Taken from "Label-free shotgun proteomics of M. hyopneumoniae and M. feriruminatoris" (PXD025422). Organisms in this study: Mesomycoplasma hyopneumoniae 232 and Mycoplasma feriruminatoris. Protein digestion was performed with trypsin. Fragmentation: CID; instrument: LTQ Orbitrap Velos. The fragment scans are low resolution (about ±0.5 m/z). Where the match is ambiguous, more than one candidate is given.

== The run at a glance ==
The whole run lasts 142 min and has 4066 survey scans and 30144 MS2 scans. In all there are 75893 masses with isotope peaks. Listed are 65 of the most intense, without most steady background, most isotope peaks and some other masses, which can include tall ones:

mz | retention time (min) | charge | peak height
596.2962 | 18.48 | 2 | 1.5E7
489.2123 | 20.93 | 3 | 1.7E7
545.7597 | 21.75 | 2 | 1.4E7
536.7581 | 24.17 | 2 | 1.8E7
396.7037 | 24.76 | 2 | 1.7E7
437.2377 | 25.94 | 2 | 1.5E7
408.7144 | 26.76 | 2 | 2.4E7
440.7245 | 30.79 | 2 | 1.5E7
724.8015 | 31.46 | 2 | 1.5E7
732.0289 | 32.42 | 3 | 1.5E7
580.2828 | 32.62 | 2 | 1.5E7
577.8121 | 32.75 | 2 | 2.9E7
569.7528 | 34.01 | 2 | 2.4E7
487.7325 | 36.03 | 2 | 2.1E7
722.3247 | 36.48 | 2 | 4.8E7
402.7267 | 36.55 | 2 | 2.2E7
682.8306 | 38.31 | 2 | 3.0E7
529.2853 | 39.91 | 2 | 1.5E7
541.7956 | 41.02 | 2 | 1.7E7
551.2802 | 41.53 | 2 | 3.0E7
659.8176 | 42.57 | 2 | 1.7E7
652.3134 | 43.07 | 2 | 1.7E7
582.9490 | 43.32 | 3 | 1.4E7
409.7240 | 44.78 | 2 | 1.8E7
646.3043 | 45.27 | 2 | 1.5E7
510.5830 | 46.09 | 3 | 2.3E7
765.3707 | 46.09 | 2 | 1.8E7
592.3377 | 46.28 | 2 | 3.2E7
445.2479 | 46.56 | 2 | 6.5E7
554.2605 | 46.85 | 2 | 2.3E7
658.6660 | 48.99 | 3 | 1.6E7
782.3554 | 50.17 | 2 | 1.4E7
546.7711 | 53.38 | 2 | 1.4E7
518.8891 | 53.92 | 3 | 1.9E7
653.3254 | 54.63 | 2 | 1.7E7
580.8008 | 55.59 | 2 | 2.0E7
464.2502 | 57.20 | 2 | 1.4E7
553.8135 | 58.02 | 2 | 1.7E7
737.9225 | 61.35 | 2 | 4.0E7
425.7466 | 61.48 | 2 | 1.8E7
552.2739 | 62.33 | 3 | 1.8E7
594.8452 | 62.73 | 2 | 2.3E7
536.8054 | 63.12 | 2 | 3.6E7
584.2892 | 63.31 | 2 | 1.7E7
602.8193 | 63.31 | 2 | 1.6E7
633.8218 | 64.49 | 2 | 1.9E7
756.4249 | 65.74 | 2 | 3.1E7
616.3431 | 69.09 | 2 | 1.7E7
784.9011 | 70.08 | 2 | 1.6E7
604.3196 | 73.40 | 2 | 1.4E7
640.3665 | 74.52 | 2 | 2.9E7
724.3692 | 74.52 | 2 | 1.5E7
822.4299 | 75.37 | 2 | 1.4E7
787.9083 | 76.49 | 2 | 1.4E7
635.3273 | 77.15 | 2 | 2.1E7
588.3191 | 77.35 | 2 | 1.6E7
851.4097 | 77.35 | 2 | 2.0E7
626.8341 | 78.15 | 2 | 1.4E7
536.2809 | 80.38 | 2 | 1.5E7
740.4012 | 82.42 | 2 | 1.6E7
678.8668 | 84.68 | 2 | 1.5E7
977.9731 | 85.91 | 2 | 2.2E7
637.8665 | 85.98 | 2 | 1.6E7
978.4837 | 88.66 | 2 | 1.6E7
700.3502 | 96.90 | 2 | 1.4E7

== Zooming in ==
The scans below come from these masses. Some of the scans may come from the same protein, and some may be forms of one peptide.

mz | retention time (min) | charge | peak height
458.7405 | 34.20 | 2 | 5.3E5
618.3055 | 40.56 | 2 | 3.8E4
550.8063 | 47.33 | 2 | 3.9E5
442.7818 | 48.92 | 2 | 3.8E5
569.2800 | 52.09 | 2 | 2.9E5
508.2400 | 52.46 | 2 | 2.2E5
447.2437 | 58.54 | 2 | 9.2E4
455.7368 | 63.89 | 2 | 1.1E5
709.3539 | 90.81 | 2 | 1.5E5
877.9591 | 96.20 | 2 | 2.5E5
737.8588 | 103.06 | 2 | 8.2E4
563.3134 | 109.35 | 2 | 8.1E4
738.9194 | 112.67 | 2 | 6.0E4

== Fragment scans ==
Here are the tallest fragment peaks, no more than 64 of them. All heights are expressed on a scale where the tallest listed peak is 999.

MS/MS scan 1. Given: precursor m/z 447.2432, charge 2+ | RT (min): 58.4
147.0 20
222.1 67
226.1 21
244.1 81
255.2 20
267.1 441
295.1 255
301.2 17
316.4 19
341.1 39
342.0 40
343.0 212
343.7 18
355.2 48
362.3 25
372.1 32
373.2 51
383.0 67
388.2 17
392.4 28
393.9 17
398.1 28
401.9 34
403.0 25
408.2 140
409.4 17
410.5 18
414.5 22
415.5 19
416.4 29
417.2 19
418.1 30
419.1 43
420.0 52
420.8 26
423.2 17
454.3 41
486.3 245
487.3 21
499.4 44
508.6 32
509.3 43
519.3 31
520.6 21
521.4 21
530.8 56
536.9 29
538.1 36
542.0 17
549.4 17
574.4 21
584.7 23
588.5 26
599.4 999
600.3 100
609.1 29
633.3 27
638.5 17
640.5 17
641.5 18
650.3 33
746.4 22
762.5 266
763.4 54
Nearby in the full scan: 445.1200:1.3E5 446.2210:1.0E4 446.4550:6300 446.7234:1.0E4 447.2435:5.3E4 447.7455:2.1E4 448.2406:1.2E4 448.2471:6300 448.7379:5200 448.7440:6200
Best match: MYLIEPK
P(correct): 80%
Not ruled out: MYLELPK, probability 15%
Another sequence also explains some of the peaks.
Protein: lipoate--protein ligase (lplA, Q600Y0, Mesomycoplasma hyopneumoniae), if the peptide is right
Labelled peaks, taking the likeliest candidate:
y2: 244.1
y3: 373.2
y4: 486.3
y5: 599.4
y6: 762.5
b2: 295.1
b3: 408.2
b4: 521.4
b5: 650.3
y2-H2O: 226.1
y3-H2O: 355.2
a2: 267.1
b3 isotope: 409.4
y4 isotope: 487.3
y5 isotope: 600.3
y6 isotope: 763.4

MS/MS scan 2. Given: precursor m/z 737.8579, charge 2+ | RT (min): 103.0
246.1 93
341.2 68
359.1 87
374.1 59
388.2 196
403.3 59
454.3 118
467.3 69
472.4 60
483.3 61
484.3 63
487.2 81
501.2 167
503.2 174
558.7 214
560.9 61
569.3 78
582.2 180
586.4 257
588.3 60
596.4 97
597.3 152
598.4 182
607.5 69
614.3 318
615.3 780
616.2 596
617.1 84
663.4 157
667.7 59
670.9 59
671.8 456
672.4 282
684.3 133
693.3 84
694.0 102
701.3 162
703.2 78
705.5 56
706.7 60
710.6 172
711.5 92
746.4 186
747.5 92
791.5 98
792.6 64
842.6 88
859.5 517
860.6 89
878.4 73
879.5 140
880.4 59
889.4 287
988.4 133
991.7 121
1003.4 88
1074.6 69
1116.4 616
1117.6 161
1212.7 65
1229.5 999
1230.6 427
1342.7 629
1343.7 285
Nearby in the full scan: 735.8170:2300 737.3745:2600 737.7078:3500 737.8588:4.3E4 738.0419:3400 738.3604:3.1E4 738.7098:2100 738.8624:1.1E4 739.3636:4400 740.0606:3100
Best match: IDEEEIC(cam)NLLLN
P(correct): 99%
Protein: lipoate--protein ligase (lplA, Q600Y0, Mesomycoplasma hyopneumoniae)
Labelled peaks:
y2: 246.1
y3: 359.1
y4: 472.4
y5: 586.4
y6: 746.4
y7: 859.5
y8: 988.4
y9: 1117.6
b4: 487.2
b7: 889.4
b8: 1003.4
b9: 1116.4
b10: 1229.5
b11: 1342.7
y3-H2O: 341.2
y4-H2O: 454.3
y5-NH3: 569.3
b5-H2O: 598.4
b10-NH3: 1212.7
a5: 588.3
y6 isotope: 747.5
y7 isotope: 860.6
b10 isotope: 1230.6
b11 isotope: 1343.7

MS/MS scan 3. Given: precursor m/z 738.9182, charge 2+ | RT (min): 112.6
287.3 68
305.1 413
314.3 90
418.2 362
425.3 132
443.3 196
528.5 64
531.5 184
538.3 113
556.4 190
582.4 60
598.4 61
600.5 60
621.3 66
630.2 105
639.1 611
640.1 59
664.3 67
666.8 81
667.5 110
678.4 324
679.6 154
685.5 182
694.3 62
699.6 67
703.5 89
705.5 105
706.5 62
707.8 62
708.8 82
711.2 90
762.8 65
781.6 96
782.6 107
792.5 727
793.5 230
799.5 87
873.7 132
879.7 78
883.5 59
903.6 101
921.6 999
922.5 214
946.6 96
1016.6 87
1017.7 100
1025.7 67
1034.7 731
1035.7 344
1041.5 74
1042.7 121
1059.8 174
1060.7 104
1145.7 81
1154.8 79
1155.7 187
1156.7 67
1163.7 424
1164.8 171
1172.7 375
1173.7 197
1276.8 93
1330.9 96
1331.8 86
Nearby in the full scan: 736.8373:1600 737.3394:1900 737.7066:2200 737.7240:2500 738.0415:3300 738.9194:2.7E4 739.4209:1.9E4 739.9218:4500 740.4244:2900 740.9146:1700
Best match: SLLELENFLIGTK
P(correct): 99%
Protein: lipoate--protein ligase (lplA, Q600Y0, Mesomycoplasma hyopneumoniae)
Labelled peaks:
y3: 305.1
y4: 418.2
y5: 531.5
y6: 678.4
y7: 792.5
y8: 921.6
y9: 1034.7
y10: 1163.7
y10^2+: 582.4
y11: 1276.8
y11^2+: 639.1
b3: 314.3
b4: 443.3
b5: 556.4
b6: 685.5
b7: 799.5
b8: 946.6
b9: 1059.8
b10: 1172.7
b12: 1330.9
y3-H2O: 287.3
y8-H2O: 903.6
y9-H2O: 1016.6
y9-NH3: 1017.7
y10-H2O: 1145.7
b4-H2O: 425.3
b5-H2O: 538.3
b6-H2O: 667.5
b7-H2O: 781.6
b7-NH3: 782.6
b9-H2O: 1041.5
b9-NH3: 1042.7
b10-H2O: 1154.8
b10-NH3: 1155.7
a5: 528.5
y7 isotope: 793.5
y8 isotope: 922.5
y9 isotope: 1035.7
b9 isotope: 1060.7
b10-NH3 isotope: 1156.7
y10 isotope: 1164.8
b10 isotope: 1173.7
b12 isotope: 1331.8

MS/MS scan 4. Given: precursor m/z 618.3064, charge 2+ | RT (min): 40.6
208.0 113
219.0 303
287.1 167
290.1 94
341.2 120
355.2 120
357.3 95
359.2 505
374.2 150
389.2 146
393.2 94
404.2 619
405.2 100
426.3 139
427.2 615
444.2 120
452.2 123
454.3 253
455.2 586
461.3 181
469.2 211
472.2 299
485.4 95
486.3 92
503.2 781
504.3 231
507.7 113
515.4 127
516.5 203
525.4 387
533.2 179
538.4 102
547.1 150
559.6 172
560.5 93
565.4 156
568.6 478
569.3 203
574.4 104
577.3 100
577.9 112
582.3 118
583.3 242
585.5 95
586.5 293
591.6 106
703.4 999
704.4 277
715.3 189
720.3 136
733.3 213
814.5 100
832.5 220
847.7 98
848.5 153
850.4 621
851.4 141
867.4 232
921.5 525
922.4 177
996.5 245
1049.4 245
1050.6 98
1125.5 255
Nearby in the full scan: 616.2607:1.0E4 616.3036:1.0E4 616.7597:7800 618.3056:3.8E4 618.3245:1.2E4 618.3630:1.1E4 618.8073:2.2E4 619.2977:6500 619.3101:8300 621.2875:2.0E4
Best match: VSGAAM(ox)SLVNDR
P(correct): 99%
Protein: lipoate--protein ligase (lplA, Q600Y0, Mesomycoplasma hyopneumoniae)
Labelled peaks:
y2: 290.1
y3: 404.2
y4: 503.2
y6: 703.4
y7: 850.4
y8: 921.5
y8^2+: 461.3
y10: 1049.4
y10^2+: 525.4
y11^2+: 568.6
b6: 533.2
b8: 733.3
b9: 832.5
b8-H2O: 715.3
b9-H2O: 814.5
a4: 287.1
y3 isotope: 405.2
y4 isotope: 504.3
y6 isotope: 704.4
y7 isotope: 851.4
y8 isotope: 922.4
y10 isotope: 1050.6

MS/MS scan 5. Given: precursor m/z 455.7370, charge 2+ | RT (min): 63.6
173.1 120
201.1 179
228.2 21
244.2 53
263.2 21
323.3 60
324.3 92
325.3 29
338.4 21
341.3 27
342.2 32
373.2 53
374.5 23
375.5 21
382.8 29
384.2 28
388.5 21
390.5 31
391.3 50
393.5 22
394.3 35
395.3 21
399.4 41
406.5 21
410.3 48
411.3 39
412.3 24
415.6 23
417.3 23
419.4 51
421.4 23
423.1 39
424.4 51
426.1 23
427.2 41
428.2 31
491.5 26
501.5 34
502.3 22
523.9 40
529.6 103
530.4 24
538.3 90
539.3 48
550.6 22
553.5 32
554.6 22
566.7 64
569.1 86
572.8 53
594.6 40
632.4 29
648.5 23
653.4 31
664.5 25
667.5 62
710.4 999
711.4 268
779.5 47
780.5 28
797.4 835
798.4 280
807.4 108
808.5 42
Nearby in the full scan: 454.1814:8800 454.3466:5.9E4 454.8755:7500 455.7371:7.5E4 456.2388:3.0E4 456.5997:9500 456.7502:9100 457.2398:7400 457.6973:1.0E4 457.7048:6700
Best match: ISGDFFPK
P(correct): 99%
Protein: lipoate--protein ligase (lplA, Q600Y0, Mesomycoplasma hyopneumoniae)
Labelled peaks:
y2: 244.2
y3: 391.3
y4: 538.3
y5: 653.4
y6: 710.4
y7: 797.4
b2: 201.1
b4: 373.2
y7-H2O: 779.5
a2: 173.1
y6 isotope: 711.4
y7-H2O isotope: 780.5
y7 isotope: 798.4

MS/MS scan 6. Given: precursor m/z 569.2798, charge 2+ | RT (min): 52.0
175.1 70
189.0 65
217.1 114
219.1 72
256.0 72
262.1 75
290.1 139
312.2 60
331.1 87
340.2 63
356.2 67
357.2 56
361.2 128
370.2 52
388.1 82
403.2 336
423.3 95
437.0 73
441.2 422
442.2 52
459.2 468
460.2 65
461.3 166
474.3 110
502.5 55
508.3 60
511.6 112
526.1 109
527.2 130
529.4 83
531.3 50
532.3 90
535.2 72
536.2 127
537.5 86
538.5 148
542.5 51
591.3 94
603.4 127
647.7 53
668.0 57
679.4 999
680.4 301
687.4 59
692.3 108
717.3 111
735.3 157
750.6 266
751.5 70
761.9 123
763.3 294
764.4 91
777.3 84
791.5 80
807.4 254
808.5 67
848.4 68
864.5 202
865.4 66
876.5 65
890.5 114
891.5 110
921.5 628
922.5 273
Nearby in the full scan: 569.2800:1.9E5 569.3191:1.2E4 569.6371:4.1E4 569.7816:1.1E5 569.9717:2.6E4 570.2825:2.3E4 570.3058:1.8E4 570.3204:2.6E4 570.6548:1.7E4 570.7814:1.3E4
Best match: DTGGGAIYLDR
P(correct): 99%
Protein: lipoate--protein ligase (lplA, Q600Y0, Mesomycoplasma hyopneumoniae)
Labelled peaks:
y1: 175.1
y2: 290.1
y3: 403.2
y5: 679.4
y5^2+: 340.2
y6: 750.6
y7: 807.4
y8: 864.5
y9: 921.5
y9^2+: 461.3
b2: 217.1
b4: 331.1
b5: 388.1
b6: 459.2
b8: 735.3
b9: 848.4
b3-H2O: 256.0
b5-H2O: 370.2
b6-H2O: 441.2
b8-H2O: 717.3
a2: 189.0
b6-H2O isotope: 442.2
b6 isotope: 460.2
y5 isotope: 680.4
y6 isotope: 751.5
y7 isotope: 808.5
y8 isotope: 865.4
y9 isotope: 922.5

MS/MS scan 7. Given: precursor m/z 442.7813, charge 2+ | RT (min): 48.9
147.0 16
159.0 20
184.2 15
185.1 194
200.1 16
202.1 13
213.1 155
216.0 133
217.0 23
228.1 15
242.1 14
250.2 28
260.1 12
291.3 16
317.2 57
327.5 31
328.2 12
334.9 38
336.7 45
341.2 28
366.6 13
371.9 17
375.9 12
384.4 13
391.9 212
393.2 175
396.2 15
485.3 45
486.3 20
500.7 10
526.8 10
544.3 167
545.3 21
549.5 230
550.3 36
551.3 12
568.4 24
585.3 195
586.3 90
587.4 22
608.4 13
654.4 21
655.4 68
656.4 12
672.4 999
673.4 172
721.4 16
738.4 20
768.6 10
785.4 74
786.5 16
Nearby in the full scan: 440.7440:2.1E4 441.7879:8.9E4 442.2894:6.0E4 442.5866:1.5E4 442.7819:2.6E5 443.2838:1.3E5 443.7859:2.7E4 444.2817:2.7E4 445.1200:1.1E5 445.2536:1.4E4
Best match: VLQNIGIK
P(correct): 99%
Protein: lipoate--protein ligase (lplA, Q600Y0, Mesomycoplasma hyopneumoniae)
Labelled peaks:
y3: 317.2
y4^2+: 216.0
y5: 544.3
y6: 672.4
y6^2+: 336.7
y7: 785.4
y7^2+: 393.2
b2: 213.1
b3: 341.2
b5: 568.4
b7: 738.4
y6-H2O: 654.4
y6-NH3: 655.4
a2: 185.1
y5 isotope: 545.3
y6-NH3 isotope: 656.4
y6 isotope: 673.4
y7 isotope: 786.5

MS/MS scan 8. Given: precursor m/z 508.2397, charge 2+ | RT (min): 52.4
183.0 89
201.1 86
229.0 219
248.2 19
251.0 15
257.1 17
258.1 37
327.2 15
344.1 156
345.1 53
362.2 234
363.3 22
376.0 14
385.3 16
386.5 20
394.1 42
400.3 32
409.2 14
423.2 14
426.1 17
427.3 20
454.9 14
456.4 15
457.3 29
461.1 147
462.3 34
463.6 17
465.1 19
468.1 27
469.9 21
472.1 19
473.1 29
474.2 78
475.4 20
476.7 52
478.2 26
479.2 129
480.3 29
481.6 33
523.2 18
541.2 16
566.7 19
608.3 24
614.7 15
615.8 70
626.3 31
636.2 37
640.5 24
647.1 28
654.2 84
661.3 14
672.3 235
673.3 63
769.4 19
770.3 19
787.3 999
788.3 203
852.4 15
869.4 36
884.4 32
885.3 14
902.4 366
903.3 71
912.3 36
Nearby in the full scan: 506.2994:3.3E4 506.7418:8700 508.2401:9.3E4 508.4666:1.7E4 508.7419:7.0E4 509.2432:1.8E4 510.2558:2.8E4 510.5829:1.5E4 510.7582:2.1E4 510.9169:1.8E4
Best match: LDDYFSQK
P(correct): 99%
Protein: lipoate--protein ligase (lplA, Q600Y0, Mesomycoplasma hyopneumoniae)
Labelled peaks:
y3: 362.2
y5: 672.3
y6: 787.3
y7: 902.4
b2: 229.0
b3: 344.1
b5: 654.2
b7: 869.4
y2-NH3: 258.1
y7-H2O: 884.4
b5-H2O: 636.2
a2: 201.1
a4: 479.2
a5: 626.3
y3 isotope: 363.3
y5 isotope: 673.3
y6 isotope: 788.3
y7 isotope: 903.3

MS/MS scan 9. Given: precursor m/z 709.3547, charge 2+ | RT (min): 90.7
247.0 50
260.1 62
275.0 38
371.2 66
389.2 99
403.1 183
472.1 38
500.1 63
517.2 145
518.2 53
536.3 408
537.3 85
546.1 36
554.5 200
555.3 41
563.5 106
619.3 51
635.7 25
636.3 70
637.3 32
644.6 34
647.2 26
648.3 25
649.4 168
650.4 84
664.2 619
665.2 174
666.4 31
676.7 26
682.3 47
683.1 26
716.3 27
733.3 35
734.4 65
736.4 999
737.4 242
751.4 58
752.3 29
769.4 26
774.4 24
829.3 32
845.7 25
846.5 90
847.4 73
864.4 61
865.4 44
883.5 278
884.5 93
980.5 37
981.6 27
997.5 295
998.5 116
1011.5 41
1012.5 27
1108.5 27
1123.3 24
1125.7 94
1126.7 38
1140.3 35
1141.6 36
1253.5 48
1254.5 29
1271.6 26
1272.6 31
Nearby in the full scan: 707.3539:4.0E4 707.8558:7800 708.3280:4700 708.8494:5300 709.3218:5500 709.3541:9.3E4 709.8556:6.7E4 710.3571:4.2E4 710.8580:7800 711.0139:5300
Best match: EYQNFSIFEIK
P(correct): 99%
Protein: lipoate--protein ligase (lplA, Q600Y0, Mesomycoplasma hyopneumoniae)
Labelled peaks:
y2: 260.1
y3: 389.2
y4: 536.3
y5: 649.4
y6: 736.4
y7: 883.5
y8: 997.5
y9: 1125.7
y9^2+: 563.5
b5: 682.3
b6: 769.4
y3-H2O: 371.2
y8-NH3: 980.5
y9-NH3: 1108.5
y9-H2O^2+: 554.5
b2-H2O: 275.0
b3-H2O: 403.1
b4-H2O: 517.2
b5-H2O: 664.2
b6-H2O: 751.4
b7-H2O: 864.4
b8-H2O: 1011.5
b10-H2O: 1253.5
y4 isotope: 537.3
y5 isotope: 650.4
y6 isotope: 737.4
y7 isotope: 884.5
y8-NH3 isotope: 981.6
y8 isotope: 998.5
y9 isotope: 1126.7

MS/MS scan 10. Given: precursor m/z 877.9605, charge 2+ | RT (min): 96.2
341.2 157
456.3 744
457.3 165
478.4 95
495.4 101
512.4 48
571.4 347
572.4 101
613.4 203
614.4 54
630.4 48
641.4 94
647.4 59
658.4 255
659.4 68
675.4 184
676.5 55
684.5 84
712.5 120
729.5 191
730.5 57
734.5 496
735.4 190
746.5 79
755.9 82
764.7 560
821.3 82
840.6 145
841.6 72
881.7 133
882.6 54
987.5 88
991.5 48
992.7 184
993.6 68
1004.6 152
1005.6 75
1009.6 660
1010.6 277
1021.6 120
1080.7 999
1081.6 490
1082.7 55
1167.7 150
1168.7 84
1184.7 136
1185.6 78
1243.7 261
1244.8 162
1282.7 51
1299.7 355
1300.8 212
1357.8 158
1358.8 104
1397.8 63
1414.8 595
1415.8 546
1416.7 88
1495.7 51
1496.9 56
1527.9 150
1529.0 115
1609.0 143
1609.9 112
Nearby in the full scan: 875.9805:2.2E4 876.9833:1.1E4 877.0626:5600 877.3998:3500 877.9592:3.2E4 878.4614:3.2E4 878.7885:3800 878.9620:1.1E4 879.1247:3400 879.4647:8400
Best match: NLLGNYAQFYDPVIK
P(correct): 99%
Protein: lipoate--protein ligase (lplA, Q600Y0, Mesomycoplasma hyopneumoniae)
Labelled peaks:
y4: 456.3
y5: 571.4
y6: 734.5
y7: 881.7
y8: 1009.6
y9: 1080.7
y10: 1243.7
y11: 1357.8
y12: 1414.8
y13: 1527.9
y13^2+: 764.7
y14^2+: 821.3
b3: 341.2
b5: 512.4
b6: 675.4
b7: 746.5
b9: 1021.6
b10: 1184.7
b11: 1299.7
b13: 1495.7
b14: 1609.0
y8-H2O: 991.5
y8-NH3: 992.7
y10-H2O^2+: 613.4
y12-NH3: 1397.8
b5-NH3: 495.4
b6-NH3: 658.4
b7-NH3: 729.5
b9-NH3: 1004.6
b10-NH3: 1167.7
b11-NH3: 1282.7
a6: 647.4
y4 isotope: 457.3
y5 isotope: 572.4
b6-NH3 isotope: 659.4
b6 isotope: 676.5
b7-NH3 isotope: 730.5
y6 isotope: 735.4
y7 isotope: 882.6
b9-NH3 isotope: 1005.6
y8 isotope: 1010.6
y9 isotope: 1081.6
b10-NH3 isotope: 1168.7
b10 isotope: 1185.6
y10 isotope: 1244.8
b11 isotope: 1300.8
y11 isotope: 1358.8
y12 isotope: 1415.8
b13 isotope: 1496.9
y13 isotope: 1529.0
b14 isotope: 1609.9

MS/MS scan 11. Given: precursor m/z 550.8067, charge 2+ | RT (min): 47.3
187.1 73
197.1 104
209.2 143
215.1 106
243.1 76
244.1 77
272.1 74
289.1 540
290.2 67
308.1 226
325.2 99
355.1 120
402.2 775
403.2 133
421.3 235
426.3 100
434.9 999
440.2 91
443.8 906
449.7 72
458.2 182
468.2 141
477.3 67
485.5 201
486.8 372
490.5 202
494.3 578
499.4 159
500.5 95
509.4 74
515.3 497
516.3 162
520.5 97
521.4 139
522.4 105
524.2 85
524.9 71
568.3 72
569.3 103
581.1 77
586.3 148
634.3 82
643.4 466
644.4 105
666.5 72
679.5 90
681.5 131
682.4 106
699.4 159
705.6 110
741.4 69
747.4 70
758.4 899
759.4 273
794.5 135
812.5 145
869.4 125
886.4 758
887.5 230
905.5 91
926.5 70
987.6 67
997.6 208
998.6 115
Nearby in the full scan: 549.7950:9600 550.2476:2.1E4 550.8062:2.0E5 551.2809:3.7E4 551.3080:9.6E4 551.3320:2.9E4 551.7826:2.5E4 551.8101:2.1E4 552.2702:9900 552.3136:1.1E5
Best match: LTQDQLLNR
P(correct): 99%
Protein: lipoate--protein ligase (lplA, Q600Y0, Mesomycoplasma hyopneumoniae)
Labelled peaks:
y2: 289.1
y3: 402.2
y4: 515.3
y5: 643.4
y6: 758.4
y7: 886.4
y7^2+: 443.8
y8: 987.6
y8^2+: 494.3
b2: 215.1
b4: 458.2
b5: 586.3
b6: 699.4
b7: 812.5
b8: 926.5
y2-NH3: 272.1
y6-NH3: 741.4
y7-NH3: 869.4
y7-H2O^2+: 434.9
b2-H2O: 197.1
b3-H2O: 325.2
b4-H2O: 440.2
b5-H2O: 568.3
b5-NH3: 569.3
b7-H2O: 794.5
a2: 187.1
y3 isotope: 403.2
y4 isotope: 516.3
y5 isotope: 644.4
y6 isotope: 759.4
y7 isotope: 887.5

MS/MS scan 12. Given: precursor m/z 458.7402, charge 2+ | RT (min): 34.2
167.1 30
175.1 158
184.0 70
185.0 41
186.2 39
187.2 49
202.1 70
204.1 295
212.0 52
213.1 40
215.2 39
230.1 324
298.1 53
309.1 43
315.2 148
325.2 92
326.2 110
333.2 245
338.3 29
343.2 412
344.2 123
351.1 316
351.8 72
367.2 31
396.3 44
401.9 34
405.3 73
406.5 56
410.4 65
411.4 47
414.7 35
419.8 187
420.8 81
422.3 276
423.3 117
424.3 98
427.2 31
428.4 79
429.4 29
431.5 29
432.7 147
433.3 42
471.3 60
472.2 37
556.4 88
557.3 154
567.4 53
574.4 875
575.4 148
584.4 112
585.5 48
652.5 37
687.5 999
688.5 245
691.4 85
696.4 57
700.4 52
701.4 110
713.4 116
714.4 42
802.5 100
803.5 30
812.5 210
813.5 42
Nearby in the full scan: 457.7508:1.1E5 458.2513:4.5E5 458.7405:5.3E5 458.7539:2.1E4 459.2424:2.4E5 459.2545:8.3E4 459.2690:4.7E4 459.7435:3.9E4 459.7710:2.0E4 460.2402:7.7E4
Best match: NDLQIEGK
P(correct): 99%
Protein: lipoate--protein ligase (lplA, Q600Y0, Mesomycoplasma hyopneumoniae)
Labelled peaks:
y2: 204.1
y3: 333.2
y5: 574.4
y6: 687.5
y7: 802.5
b2: 230.1
b3: 343.2
b4: 471.3
b5: 584.4
b6: 713.4
y2-NH3: 187.2
y4-H2O: 428.4
y5-NH3: 557.3
b2-H2O: 212.0
b3-H2O: 325.2
b3-NH3: 326.2
b6-NH3: 696.4
a2: 202.1
a3 or y3-H2O: 315.2
y5-H2O or a5: 556.4
y5 isotope: 575.4
b5 isotope: 585.5
y6 isotope: 688.5
b6 isotope: 714.4
y7 isotope: 803.5

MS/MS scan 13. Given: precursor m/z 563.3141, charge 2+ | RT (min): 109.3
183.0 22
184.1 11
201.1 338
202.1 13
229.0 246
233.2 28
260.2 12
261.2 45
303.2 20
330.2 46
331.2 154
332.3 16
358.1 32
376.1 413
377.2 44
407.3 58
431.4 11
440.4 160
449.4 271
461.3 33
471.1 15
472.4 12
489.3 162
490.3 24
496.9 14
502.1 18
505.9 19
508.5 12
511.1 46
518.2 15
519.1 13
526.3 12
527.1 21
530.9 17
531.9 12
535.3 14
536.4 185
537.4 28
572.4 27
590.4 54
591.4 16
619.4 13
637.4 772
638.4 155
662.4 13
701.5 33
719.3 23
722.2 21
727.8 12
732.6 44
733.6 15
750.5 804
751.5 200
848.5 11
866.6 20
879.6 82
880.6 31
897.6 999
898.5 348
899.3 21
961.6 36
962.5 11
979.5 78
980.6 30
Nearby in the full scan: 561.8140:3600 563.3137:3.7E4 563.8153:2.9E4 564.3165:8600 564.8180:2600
Best match: DLFLTEFLK
P(correct): 99%
Protein: lipoate--protein ligase (lplA, Q600Y0, Mesomycoplasma hyopneumoniae)
Labelled peaks:
y3: 407.3
y4: 536.4
y5: 637.4
y6: 750.5
y7: 897.6
y7^2+: 449.4
b2: 229.0
b3: 376.1
b4: 489.3
b5: 590.4
b6: 719.3
b7: 866.6
b8: 979.5
y6-H2O: 732.6
y7-H2O: 879.6
y7-H2O^2+: 440.4
b3-H2O: 358.1
b5-H2O: 572.4
b6-H2O: 701.5
b8-H2O: 961.6
a2: 201.1
a4: 461.3
b3 isotope: 377.2
b4 isotope: 490.3
y4 isotope: 537.4
b5 isotope: 591.4
y5 isotope: 638.4
y6-H2O isotope: 733.6
y6 isotope: 751.5
y7-H2O isotope: 880.6
y7 isotope: 898.5
b8-H2O isotope: 962.5
b8 isotope: 980.6

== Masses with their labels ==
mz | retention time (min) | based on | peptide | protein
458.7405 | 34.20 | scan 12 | NDLQIEGK | lplA
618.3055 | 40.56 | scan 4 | VSGAAM(ox)SLVNDR | lplA
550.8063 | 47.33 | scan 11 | LTQDQLLNR | lplA
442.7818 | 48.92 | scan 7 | VLQNIGIK | lplA
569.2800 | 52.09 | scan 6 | DTGGGAIYLDR | lplA
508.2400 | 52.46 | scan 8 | LDDYFSQK | lplA
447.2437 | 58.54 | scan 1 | MYLIEPK (uncertain) | lplA, if the peptide is right
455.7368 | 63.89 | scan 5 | ISGDFFPK | lplA
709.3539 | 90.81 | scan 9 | EYQNFSIFEIK | lplA
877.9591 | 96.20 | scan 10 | NLLGNYAQFYDPVIK | lplA
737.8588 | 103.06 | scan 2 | IDEEEIC(cam)NLLLN | lplA
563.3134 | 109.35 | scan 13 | DLFLTEFLK | lplA
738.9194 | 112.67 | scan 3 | SLLELENFLIGTK | lplA

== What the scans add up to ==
- Scans 2, 3, 4, 5, 6, 7, 8, 9, 10, 11, 12 and 13: 12 peptides of lipoate--protein ligase (lplA, Q600Y0, Mesomycoplasma hyopneumoniae). These scans cover residues 74-84, 100-122, 130-137, 139-150, 199-218, 288-295, 297-318 and 324-343 of its 343 residues. Scan 1 may belong here too.